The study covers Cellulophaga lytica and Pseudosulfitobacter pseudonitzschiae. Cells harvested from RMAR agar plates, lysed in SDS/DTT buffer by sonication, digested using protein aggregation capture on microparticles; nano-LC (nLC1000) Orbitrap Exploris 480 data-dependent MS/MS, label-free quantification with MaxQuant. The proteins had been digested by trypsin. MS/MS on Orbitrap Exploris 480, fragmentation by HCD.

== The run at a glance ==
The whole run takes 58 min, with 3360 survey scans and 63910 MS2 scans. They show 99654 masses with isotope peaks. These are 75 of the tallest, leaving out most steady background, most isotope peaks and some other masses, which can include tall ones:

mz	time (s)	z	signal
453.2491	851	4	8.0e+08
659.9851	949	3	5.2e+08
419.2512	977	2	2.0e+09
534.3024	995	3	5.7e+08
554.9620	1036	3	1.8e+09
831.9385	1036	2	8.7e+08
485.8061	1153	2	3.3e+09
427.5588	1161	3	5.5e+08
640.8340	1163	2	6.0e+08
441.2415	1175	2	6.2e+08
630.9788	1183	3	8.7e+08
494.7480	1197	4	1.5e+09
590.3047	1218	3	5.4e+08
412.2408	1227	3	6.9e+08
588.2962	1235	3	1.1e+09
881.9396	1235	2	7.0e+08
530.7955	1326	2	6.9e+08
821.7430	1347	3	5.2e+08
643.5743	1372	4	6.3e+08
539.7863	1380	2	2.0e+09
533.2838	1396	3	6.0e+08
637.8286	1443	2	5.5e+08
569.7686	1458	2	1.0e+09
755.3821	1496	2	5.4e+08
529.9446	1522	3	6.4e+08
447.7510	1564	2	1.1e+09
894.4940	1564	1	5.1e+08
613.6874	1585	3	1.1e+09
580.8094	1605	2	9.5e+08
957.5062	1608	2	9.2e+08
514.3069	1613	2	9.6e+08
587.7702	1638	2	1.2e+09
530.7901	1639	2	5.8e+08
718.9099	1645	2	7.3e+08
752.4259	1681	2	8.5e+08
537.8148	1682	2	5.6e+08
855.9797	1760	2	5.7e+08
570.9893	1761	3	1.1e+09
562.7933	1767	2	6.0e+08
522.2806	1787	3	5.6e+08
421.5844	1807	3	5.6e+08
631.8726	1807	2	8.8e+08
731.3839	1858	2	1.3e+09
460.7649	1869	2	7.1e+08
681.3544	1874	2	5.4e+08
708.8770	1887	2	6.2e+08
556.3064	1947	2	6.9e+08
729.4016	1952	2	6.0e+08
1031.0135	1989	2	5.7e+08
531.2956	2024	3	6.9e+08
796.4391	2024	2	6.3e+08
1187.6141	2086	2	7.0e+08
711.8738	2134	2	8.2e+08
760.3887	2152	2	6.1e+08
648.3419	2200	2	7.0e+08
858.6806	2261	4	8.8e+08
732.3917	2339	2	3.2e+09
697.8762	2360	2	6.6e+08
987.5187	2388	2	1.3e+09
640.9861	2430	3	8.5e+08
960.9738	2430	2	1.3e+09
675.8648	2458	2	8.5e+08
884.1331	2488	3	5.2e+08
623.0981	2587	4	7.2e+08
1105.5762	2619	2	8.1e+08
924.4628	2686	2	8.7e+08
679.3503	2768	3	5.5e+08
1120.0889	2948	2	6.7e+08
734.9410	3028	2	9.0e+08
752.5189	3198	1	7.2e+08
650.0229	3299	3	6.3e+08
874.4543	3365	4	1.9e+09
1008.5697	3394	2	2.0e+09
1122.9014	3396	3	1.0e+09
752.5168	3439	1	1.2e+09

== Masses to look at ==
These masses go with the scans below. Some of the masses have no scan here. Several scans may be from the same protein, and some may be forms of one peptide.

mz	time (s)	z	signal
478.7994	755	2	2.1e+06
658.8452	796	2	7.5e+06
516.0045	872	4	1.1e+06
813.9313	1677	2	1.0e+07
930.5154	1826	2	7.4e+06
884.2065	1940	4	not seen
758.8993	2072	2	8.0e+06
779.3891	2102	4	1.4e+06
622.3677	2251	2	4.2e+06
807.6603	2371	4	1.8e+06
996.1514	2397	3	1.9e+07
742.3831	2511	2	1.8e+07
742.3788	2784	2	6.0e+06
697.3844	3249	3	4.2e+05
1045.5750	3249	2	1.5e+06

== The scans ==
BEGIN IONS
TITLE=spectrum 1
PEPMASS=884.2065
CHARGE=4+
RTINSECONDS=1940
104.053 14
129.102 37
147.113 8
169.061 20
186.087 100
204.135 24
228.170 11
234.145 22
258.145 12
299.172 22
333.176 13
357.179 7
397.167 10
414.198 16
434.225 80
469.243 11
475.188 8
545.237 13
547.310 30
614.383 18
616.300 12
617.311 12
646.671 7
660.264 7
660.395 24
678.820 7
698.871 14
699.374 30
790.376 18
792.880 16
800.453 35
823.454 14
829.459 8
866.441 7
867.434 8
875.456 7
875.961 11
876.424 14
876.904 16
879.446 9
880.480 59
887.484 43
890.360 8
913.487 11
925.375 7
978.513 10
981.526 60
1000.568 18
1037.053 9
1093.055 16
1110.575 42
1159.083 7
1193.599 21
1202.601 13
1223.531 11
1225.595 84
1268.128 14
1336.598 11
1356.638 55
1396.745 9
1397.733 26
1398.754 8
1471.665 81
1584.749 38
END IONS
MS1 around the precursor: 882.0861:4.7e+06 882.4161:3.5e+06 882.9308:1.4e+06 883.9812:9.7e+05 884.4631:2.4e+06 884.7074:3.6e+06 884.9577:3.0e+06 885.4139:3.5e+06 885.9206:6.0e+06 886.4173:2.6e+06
Proposed peptides:
1. VKPGEKIPVDGYITEGSTTVDESMISGEPIAVSK 0.60
Matched peaks:
imm. M	104.053
y1-H2O	129.102
y1	147.113
b2	228.170
y2	234.145
y6	614.383
y8	800.453
y9	887.484
y10	1000.568
b23-NH3^2+	1193.599

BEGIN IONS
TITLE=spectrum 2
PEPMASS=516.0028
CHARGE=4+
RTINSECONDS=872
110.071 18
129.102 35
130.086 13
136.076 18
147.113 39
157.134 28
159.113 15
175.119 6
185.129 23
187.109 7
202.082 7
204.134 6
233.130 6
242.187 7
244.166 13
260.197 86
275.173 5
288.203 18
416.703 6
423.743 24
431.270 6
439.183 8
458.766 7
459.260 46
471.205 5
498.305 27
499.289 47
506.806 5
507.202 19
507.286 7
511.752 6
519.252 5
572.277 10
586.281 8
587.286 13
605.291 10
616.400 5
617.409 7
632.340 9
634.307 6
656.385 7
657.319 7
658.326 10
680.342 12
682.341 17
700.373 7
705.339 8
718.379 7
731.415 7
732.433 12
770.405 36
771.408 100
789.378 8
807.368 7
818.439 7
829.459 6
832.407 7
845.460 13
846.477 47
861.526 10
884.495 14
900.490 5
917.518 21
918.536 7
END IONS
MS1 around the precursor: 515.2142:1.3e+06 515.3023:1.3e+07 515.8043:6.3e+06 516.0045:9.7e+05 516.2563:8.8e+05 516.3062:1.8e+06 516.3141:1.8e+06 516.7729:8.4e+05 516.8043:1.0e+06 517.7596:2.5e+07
Proposed peptides:
1. DGDRYSIHNVGEHVHTPK 0.60
Matched peaks:
imm. H	110.071
y1-H2O	129.102
y1-NH3	130.086
imm. Y	136.076
y1	147.113
y4-NH3^2+	233.130
y2	244.166
prec-NH3^4+	511.752
b7	807.368

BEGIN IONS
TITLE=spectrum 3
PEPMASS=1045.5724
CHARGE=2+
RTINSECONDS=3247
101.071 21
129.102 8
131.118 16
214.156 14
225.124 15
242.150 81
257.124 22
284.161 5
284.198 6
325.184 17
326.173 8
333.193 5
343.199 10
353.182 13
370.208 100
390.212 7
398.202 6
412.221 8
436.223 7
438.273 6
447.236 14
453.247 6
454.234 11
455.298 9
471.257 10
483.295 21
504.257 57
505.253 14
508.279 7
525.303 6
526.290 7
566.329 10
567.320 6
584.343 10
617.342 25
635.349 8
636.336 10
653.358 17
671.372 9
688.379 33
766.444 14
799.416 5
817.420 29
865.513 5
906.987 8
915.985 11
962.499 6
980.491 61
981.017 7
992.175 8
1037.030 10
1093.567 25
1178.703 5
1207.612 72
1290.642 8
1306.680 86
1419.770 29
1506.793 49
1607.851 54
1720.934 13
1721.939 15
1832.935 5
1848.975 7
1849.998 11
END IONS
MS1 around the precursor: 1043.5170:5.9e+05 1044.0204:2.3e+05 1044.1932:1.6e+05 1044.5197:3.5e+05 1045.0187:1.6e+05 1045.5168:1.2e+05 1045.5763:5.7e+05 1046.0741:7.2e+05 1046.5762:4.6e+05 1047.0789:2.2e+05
Proposed peptides:
1. LQQLTSIVNLYEALGGGWK 0.99
Matched peaks:
imm. Q	101.071
y1-H2O	129.102
a2	214.156
b2-NH3	225.124
b2	242.150
int. QQ	257.124
y2	333.193
int. QLT	343.199
b3-NH3	353.182
b3	370.208
y3	390.212
y4	447.236
a4	455.298
int. QQLT	471.257
b4	483.295
y5	504.257
b5-H2O	566.329
b5-NH3	567.320
b5	584.343
y6	617.342
b6-H2O	653.358
b6	671.372
y7	688.379
b7-H2O	766.444
y8-H2O	799.416
y8	817.420
b8-H2O	865.513
y17-H2O^2+	915.985
y9	980.491
y10	1093.567
y11	1207.612
y12	1306.680
y13	1419.770
y14	1506.793
y15	1607.851
y16	1720.934
y16 13C	1721.939
y17	1848.975

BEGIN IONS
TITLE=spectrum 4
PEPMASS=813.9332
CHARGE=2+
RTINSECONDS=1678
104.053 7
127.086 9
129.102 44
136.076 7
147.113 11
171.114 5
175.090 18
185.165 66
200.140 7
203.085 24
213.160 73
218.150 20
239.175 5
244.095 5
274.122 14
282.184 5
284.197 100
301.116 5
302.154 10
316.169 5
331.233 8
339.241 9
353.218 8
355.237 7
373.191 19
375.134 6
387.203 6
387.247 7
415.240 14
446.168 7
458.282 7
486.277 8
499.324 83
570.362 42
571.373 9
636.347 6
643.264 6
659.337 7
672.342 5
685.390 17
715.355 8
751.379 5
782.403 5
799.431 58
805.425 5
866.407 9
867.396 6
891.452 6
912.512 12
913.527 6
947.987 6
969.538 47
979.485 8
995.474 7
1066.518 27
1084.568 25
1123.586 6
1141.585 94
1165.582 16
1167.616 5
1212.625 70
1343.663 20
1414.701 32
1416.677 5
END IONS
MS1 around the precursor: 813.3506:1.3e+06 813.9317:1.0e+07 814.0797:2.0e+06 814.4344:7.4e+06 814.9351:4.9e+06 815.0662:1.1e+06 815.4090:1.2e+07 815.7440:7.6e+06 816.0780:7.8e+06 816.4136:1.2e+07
Proposed peptides:
1. IVAMAGDGINDAPALAK 0.99
Matched peaks:
imm. M	104.053
y1-H2O	129.102
y1	147.113
int. VA	171.114
int. AM-CO	175.090
a2	185.165
y2-H2O	200.140
int. AM	203.085
b2	213.160
y2	218.150
int. AGD	244.095
int. AMA	274.122
int. PAL	282.184
b3	284.197
int. NDA	301.116
int. VAM	302.154
y3	331.233
int. APAL	353.218
int. VAMA	373.191
int. MAGD	375.134
b4	415.240
a5	458.282
b5	486.277
y5	499.324
y6	570.362
y14^2+	672.342
y7	685.390
y8-NH3	782.403
y8	799.431
prec-NH3^2+	805.425
y9	912.512
y10	969.538
y11	1084.568
y12-H2O	1123.586
y12	1141.585
y13	1212.625
y14	1343.663
y15	1414.701
Likely also present: TSDNKIMAVDAKVSIDDNALYR, 3+, precursor 813.75. Ions: y5 636.347, b6 659.337, y6 751.379, y7 866.407, y8 979.485, y9 1066.518, y10 1165.582

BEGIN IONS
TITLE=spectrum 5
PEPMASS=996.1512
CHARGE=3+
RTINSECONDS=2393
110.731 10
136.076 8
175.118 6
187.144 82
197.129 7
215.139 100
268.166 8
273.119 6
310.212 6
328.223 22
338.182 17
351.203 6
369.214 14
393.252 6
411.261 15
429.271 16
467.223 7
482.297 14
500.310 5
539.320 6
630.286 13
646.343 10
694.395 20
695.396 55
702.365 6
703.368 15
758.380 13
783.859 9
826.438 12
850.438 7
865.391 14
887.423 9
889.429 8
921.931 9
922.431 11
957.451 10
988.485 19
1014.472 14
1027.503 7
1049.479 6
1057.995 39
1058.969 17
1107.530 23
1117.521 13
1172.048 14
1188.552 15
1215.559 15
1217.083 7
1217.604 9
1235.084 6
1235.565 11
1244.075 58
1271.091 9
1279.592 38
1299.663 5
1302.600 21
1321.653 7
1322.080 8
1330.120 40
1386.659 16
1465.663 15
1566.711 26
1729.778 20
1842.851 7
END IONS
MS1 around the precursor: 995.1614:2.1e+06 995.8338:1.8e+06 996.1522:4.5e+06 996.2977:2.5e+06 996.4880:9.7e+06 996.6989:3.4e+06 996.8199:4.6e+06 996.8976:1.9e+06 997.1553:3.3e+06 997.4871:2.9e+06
Proposed peptides:
1. TLLTAGSEVSNALYTYNAETEKYEYR 0.99
Matched peaks:
imm. Y	136.076
y1	175.118
a2	187.144
b2-H2O	197.129
b2	215.139
int. SNA	273.119
b3-H2O	310.212
b3	328.223
y2	338.182
b4-H2O	411.261
b4	429.271
y3	467.223
b5-H2O	482.297
b5	500.310
b6-H2O	539.320
y4	630.286
y5	758.380
y12^2+	783.859
y13^2+	865.391
y6	887.423
y14^2+	921.931
y14^2+ 13C	922.431
y15^2+	957.451
y7	988.485
y16^2+	1014.472
y17-NH3^2+	1049.479
y17^2+	1057.995
y18^2+	1107.530
y8	1117.521
y19^2+	1172.048
y9	1188.552
y20^2+	1215.559
y21-H2O^2+	1235.084
y21-NH3^2+	1235.565
y21^2+	1244.075
y22-NH3^2+	1271.091
y22^2+	1279.592
y10	1302.600
y23^2+	1330.120
y24^2+	1386.659
y11	1465.663
y12	1566.711
y13	1729.778
y14	1842.851

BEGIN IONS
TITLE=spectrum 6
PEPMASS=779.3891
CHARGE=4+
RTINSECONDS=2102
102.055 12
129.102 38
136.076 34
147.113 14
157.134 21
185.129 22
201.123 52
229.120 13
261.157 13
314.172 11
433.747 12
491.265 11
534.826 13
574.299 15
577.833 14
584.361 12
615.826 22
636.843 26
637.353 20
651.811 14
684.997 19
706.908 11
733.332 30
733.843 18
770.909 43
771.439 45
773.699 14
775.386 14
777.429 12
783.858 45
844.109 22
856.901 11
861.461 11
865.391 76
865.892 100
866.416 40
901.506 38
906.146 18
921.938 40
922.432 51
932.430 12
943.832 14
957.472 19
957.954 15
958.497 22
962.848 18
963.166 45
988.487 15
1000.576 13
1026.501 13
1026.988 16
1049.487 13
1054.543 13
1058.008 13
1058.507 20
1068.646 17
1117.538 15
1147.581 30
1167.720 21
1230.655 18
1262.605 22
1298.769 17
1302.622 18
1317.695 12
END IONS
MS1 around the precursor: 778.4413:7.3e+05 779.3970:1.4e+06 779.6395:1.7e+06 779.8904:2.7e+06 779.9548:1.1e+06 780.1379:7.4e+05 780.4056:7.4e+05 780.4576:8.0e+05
Against scan 5, the neutral mass is about 128.10 Da heavier. Shared peaks include that scan's y7, y8, y10, y12^2+, y13^2+, y14^2+, y15^2+ and y17^2+.
Proposed peptides:
1. KTLLTAGSEVSNALYTYNAETEKYEYR 0.90
Matched peaks:
imm. E	102.055
imm. Y	136.076
b13^2+	636.843
y10^2+	651.811
y11^2+	733.332
y12^2+	783.858
y13^2+	865.391
y13^2+ 13C	865.892
b9	901.506
y14^2+	921.938
y14^2+ 13C	922.432
y15^2+	957.472
y7	988.487
b10	1000.576
y17-NH3^2+	1049.487
y17^2+	1058.008
y17^2+ 13C	1058.507
y8	1117.538
y10	1302.622

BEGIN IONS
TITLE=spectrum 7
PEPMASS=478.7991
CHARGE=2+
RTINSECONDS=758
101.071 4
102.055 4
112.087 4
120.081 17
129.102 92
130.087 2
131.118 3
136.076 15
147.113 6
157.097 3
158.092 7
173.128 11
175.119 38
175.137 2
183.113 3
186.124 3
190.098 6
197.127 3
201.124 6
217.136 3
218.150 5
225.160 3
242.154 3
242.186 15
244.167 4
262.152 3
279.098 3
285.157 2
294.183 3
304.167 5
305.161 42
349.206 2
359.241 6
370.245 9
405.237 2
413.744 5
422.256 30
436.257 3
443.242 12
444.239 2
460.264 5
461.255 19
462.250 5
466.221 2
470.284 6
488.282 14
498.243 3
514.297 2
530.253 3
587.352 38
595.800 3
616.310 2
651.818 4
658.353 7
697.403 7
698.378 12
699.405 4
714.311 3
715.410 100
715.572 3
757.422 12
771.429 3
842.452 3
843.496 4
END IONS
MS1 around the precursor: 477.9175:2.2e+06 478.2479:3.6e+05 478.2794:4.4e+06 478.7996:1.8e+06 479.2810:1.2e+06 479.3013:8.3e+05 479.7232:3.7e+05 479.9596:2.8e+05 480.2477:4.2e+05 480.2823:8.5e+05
Proposed peptides:
1. LKQVEALR 0.99
Matched peaks:
imm. Q	101.071
imm. E	102.055
imm. R-NH3	112.087
y1-NH3	158.092
y1	175.119
b2-NH3	225.160
b2	242.186
y5^2+	294.183
y6-H2O^2+	349.206
y3	359.241
b3	370.245
y7-NH3^2+	413.744
y7^2+	422.256
prec-NH3^2+	470.284
y4	488.282
y5	587.352
y6-H2O	697.403
y6-NH3	698.378
y6	715.410

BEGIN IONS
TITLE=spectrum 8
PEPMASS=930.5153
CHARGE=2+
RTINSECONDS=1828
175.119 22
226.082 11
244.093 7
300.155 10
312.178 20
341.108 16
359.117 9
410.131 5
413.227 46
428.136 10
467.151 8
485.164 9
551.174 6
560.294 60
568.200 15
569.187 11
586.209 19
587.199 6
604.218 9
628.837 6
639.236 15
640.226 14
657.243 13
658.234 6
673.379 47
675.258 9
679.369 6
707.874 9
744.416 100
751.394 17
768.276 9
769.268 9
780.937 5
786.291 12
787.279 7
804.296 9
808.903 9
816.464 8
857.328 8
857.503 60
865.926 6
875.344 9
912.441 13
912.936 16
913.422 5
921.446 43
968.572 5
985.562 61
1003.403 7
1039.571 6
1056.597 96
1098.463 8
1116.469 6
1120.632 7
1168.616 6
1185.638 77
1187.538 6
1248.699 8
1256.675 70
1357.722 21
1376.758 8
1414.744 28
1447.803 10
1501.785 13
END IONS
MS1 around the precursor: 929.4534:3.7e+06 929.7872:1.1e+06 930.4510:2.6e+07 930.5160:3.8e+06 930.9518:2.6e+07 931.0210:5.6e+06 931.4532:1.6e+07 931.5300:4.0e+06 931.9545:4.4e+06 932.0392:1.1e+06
Proposed peptides:
1. EVALAQQEQSLLQFKK 0.90
Matched peaks:
b3	300.155
y13^2+	780.937
y14^2+	816.464
y9	1120.632
y10	1248.699
y11	1376.758
y12	1447.803

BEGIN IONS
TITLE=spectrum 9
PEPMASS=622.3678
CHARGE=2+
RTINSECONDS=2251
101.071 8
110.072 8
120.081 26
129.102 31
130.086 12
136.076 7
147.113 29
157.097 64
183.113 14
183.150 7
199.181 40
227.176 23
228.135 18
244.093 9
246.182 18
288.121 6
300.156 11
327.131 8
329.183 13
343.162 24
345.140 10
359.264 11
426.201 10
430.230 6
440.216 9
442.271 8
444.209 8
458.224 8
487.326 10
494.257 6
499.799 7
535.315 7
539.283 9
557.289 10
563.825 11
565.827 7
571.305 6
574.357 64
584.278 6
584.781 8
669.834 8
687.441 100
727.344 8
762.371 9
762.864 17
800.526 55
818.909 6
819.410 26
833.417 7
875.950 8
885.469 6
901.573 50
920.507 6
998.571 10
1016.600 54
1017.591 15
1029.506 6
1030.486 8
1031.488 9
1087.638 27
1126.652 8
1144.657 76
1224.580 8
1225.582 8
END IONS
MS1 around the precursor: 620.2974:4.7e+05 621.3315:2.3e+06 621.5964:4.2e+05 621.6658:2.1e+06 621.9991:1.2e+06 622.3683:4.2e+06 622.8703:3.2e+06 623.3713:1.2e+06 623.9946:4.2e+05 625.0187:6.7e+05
Proposed peptides:
1. VGADTLLSQIVK 0.99
Matched peaks:
imm. Q	101.071
a2	129.102
y1-NH3	130.086
y1	147.113
b2	157.097
int. LL-CO	199.181
int. LL	227.176
b3	228.135
int. GAD	244.093
y2	246.182
int. ADT	288.121
int. LSQ	329.183
b4	343.162
int. GADT	345.140
y3	359.264
b5-H2O	426.201
b5	444.209
y4	487.326
y9-H2O^2+	499.799
y10-H2O^2+	535.315
b6-H2O	539.283
b6	557.289
y11-H2O^2+	563.825
y5	574.357
y6	687.441
y7	800.526
b9	885.469
y8	901.573
y9	1016.600
y10	1087.638
y11-H2O	1126.652
y11	1144.657

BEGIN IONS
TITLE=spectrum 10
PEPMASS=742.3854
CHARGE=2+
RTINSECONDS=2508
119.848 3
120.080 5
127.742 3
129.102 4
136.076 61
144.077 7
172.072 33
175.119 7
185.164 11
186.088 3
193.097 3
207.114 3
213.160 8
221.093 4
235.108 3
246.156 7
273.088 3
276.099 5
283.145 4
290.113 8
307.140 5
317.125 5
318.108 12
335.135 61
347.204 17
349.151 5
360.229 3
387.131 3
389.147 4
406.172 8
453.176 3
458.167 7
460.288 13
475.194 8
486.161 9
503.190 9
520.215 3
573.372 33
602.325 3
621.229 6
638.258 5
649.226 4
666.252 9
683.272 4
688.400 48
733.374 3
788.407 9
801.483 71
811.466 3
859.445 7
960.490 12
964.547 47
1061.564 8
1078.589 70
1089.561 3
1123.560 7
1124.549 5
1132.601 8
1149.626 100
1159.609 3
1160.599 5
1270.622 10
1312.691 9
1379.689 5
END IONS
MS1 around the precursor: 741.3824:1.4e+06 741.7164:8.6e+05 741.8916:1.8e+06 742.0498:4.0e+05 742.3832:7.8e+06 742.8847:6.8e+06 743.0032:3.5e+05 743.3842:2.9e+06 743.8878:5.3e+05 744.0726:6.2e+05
Proposed peptides:
1. NGYANYLDLLTAR 0.99
Matched peaks:
imm. Y	136.076
a2	144.077
b2	172.072
y1	175.119
int. AN	186.088
int. GY-CO	193.097
int. YA-CO	207.114
int. GY	221.093
int. YA	235.108
y2	246.156
a3	307.140
b3-H2O	317.125
b3-NH3	318.108
b3	335.135
y3	347.204
int. YAN	349.151
b4-NH3	389.147
b4	406.172
y4	460.288
b5-NH3	503.190
b5	520.215
y5	573.372
b6-NH3	666.252
b6	683.272
y6	688.400
prec-H2O^2+	733.374
y7	801.483
y8	964.547
y9-NH3	1061.564
y9	1078.589
y10-NH3	1132.601
y10	1149.626
y11	1312.691
Likely also present: LVFYTAWEIANR, 2+, precursor 741.89. Ions: b2 213.160, b3 360.229, y5 602.325, y6 788.407, y7 859.445, y8 960.490, y9 1123.560, y10 1270.622

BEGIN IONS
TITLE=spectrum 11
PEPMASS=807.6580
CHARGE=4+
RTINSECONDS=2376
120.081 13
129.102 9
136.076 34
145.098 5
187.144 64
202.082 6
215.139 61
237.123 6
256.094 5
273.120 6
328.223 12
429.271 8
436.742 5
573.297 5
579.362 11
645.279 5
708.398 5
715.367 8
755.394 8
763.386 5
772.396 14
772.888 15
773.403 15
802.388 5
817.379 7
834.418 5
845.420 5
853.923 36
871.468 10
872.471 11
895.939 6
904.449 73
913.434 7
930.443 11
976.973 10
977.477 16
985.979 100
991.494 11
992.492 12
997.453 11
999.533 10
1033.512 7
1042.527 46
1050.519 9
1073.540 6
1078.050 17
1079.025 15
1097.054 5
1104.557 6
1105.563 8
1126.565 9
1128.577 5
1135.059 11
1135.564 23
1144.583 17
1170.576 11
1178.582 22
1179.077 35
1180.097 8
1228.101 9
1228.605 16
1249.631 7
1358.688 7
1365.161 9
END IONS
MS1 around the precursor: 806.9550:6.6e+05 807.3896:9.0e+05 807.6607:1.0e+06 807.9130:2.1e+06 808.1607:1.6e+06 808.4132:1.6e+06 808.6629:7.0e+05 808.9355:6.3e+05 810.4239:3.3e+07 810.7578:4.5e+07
Relative to scan 5, the neutral mass is about 241.17 Da heavier. The peaks in common include that scan's b2, b3 and b4. Shifted by that mass, divided by the ion's charge: that scan's y2 to 579.362 (y4 here), y3 to 708.398 (y5 here), y4 to 871.468 (y6 here), y8 to 1358.688 (y10 here), y12^2+ to 904.449 (y14^2+ here).
Proposed peptides:
1. TLLTAGSEVSNALYTYNAETEKYEYRLK 0.99
Matched peaks:
y1-H2O	129.102
imm. Y	136.076
a2	187.144
int. SN	202.082
b2	215.139
int. SNA	273.120
b3	328.223
b4	429.271
y4	579.362
y5	708.398
y11^2+	715.367
b8-H2O	755.394
y12-H2O^2+	763.386
y12^2+	772.396
b8	773.403
y13^2+	853.923
y6	871.468
b9	872.471
y14-NH3^2+	895.939
y14^2+	904.449
y15-H2O^2+	976.973
y15-H2O^2+ 13C	977.477
y15^2+	985.979
y16-H2O^2+	1033.512
y16^2+	1042.527
b11	1073.540
y17^2+	1078.050
b12-H2O	1126.565
y18^2+	1135.059
y18^2+ 13C	1135.564
b12	1144.583
b22-NH3^2+	1170.576
y19^2+	1178.582
b22^2+	1179.077
y20^2+	1228.101
y20^2+ 13C	1228.605
y10	1358.688

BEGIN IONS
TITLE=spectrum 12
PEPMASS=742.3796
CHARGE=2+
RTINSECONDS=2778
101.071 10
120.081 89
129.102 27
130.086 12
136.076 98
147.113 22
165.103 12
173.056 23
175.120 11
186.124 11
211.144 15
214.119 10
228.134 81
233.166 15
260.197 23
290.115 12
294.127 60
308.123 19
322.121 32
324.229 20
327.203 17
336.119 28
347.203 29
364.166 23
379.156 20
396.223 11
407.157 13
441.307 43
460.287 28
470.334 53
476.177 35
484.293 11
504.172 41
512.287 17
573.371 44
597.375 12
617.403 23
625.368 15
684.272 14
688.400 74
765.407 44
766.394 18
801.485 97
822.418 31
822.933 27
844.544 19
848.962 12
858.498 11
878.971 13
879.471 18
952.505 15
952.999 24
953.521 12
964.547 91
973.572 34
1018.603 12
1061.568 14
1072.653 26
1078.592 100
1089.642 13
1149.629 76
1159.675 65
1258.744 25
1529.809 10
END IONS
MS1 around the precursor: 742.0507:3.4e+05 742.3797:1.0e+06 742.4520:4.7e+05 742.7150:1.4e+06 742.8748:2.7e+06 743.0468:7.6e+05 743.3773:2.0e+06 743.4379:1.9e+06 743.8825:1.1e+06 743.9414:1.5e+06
Same precursor as scan 10, but 4 min later. The peaks in common include that scan's y3, y4, y5, y6, y7, y8, y9 and y10.
Proposed peptides:
1. NGYANYLDLLTAR 0.99
Matched peaks:
imm. Y	136.076
y1	175.120
y3	347.203
y4	460.287
y5	573.371
y6	688.400
y7	801.485
y8	964.547
y9-NH3	1061.568
y9	1078.592
y10	1149.629

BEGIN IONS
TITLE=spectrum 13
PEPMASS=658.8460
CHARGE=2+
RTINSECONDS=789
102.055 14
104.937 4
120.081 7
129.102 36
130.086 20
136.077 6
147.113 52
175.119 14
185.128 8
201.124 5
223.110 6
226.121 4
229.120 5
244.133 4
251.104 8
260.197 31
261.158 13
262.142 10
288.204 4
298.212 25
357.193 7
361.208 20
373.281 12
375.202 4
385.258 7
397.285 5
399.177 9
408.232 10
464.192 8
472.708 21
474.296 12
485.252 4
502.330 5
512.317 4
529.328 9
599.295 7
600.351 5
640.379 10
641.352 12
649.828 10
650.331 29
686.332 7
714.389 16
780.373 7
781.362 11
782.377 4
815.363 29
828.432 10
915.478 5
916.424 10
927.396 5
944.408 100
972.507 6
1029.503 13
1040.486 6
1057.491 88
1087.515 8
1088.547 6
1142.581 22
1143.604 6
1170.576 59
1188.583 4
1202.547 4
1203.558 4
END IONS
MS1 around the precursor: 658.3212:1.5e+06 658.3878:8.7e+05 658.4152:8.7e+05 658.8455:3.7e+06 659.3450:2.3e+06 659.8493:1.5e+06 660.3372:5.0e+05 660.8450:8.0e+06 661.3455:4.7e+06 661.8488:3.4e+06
Proposed peptides:
1. RAEQNSEELLK 0.99
Matched peaks:
imm. E	102.055
y1-H2O	129.102
y1-NH3	130.086
y1	147.113
y2	260.197
b3	357.193
y3	373.281
b7-H2O^2+	399.177
b8-NH3^2+	464.192
b8^2+	472.708
b4	485.252
y4	502.330
b5	599.295
prec-NH3^2+	650.331
b6	686.332
b7	815.363
b8	944.408
a9	1029.503
b9	1057.491
y10-H2O	1142.581
b10	1170.576
Likely also present: LDDGSNGGAGSPLR, 2+, precursor 658.32. Ions: y1 175.119, b2 229.120, y2 288.204, y3 385.258, y6 600.351, y8 714.389, y9 828.432, y12 1087.515, y13 1202.547

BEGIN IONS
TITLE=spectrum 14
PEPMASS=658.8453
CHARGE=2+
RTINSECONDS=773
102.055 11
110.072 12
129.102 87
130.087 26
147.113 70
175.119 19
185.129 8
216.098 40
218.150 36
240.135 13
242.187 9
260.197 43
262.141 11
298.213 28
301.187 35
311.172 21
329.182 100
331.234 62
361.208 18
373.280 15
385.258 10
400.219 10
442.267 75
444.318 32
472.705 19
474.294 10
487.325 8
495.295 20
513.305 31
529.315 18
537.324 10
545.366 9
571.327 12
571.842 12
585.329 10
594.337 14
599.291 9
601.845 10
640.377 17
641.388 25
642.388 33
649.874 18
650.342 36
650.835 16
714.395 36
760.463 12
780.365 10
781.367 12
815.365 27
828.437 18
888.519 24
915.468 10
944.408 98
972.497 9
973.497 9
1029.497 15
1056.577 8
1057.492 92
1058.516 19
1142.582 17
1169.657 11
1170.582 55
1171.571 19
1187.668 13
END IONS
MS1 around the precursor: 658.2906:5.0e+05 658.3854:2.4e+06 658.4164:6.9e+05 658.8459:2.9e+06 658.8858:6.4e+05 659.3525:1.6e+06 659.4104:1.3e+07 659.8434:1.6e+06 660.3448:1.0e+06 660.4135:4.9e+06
Same precursor as scan 13 and at about the same time. Shared peaks include that scan's b7, b8, b8^2+, b9, b10, y1, y2 and y3.
Proposed peptides:
1. RAEQNSEELLK 0.99
Matched peaks:
imm. E	102.055
y1-H2O	129.102
y1-NH3	130.087
y1	147.113
y2-H2O	242.187
y2	260.197
y3	373.280
b8^2+	472.705
b5	599.291
b7	815.365
b8	944.408
a9	1029.497
b9	1057.492
a10	1142.582
b10	1170.582

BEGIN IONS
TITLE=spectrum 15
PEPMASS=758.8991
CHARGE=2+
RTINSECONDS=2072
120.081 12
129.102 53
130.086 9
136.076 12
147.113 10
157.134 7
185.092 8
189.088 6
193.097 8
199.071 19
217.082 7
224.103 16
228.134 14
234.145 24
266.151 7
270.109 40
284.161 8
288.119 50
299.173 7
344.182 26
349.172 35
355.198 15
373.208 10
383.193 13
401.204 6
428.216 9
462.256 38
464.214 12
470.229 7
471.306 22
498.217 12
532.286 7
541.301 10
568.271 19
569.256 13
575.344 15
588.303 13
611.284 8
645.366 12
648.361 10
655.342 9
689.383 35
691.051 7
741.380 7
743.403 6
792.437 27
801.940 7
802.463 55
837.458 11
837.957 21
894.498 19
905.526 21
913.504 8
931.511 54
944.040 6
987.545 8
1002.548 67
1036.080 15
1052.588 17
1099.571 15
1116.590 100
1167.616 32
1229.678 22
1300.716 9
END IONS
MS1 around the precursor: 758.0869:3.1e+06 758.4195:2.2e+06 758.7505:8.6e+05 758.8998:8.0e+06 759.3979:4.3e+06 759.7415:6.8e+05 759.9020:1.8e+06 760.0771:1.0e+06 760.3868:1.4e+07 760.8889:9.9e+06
Proposed peptides:
1. ESALNAELNIIDSK 0.99
Matched peaks:
y1-H2O	129.102
y1-NH3	130.086
y1	147.113
a2	189.088
b2-H2O	199.071
b2	217.082
int. LN	228.134
y2	234.145
b3-H2O	270.109
b3	288.119
int. ALN	299.173
y3	349.172
a4	373.208
b4-H2O	383.193
b4	401.204
int. LNAE	428.216
y4	462.256
b5-NH3	498.217
b6-H2O	568.271
b6-NH3	569.256
y5	575.344
y6	689.383
y7	802.463
y8-H2O	913.504
y8	931.511
y9	1002.548
y10-NH3	1099.571
y10	1116.590
y11	1229.678
y12	1300.716

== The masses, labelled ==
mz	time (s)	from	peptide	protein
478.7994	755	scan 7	LKQVEALR	RND efflux system, outer membrane lipoprotein, NodT family (F0RGW2)
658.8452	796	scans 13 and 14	RAEQNSEELLK	RND efflux system, outer membrane lipoprotein, NodT family (F0RGW2)
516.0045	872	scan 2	DGDRYSIHNVGEHVHTPK (uncertain)	Heavy metal translocating P-type ATPase (F0REA5), if the peptide is right
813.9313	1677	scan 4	IVAMAGDGINDAPALAK	Heavy metal translocating P-type ATPase (F0REA5)
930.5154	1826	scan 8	EVALAQQEQSLLQFKK	RND efflux system, outer membrane lipoprotein, NodT family (F0RGW2)
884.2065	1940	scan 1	VKPGEKIPVDGYITEGSTTVDESMISGEPIAVSK (uncertain)	Heavy metal translocating P-type ATPase (F0REA5), if the peptide is right
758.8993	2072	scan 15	ESALNAELNIIDSK	RND efflux system, outer membrane lipoprotein, NodT family (F0RGW2)
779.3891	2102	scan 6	KTLLTAGSEVSNALYTYNAETEKYEYR	RND efflux system, outer membrane lipoprotein, NodT family (F0RGW2)
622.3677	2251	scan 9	VGADTLLSQIVK	Heavy metal translocating P-type ATPase (F0REA5)
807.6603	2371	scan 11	TLLTAGSEVSNALYTYNAETEKYEYRLK	RND efflux system, outer membrane lipoprotein, NodT family (F0RGW2)
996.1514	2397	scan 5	TLLTAGSEVSNALYTYNAETEKYEYR	RND efflux system, outer membrane lipoprotein, NodT family (F0RGW2)
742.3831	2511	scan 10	NGYANYLDLLTAR	RND efflux system, outer membrane lipoprotein, NodT family (F0RGW2)
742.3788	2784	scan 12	NGYANYLDLLTAR	RND efflux system, outer membrane lipoprotein, NodT family (F0RGW2)
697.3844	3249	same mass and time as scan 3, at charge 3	LQQLTSIVNLYEALGGGWK	RND efflux system, outer membrane lipoprotein, NodT family (F0RGW2)
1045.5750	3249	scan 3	LQQLTSIVNLYEALGGGWK	RND efflux system, outer membrane lipoprotein, NodT family (F0RGW2)

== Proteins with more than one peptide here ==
- Scans 3, 5, 6, 7, 8, 10, 11, 12, 13, 14 and 15: 9 peptides of RND efflux system, outer membrane lipoprotein, NodT family (Celly_2347, F0RGW2). These scans cover residues 366-472 of its 472 residues.
- Scans 4 and 9: 2 peptides of Heavy metal translocating P-type ATPase (Celly_2058, F0REA5). These scans cover residues 401-412 and 713-729 of its 831 residues. Scans 1 and 2 may belong here too.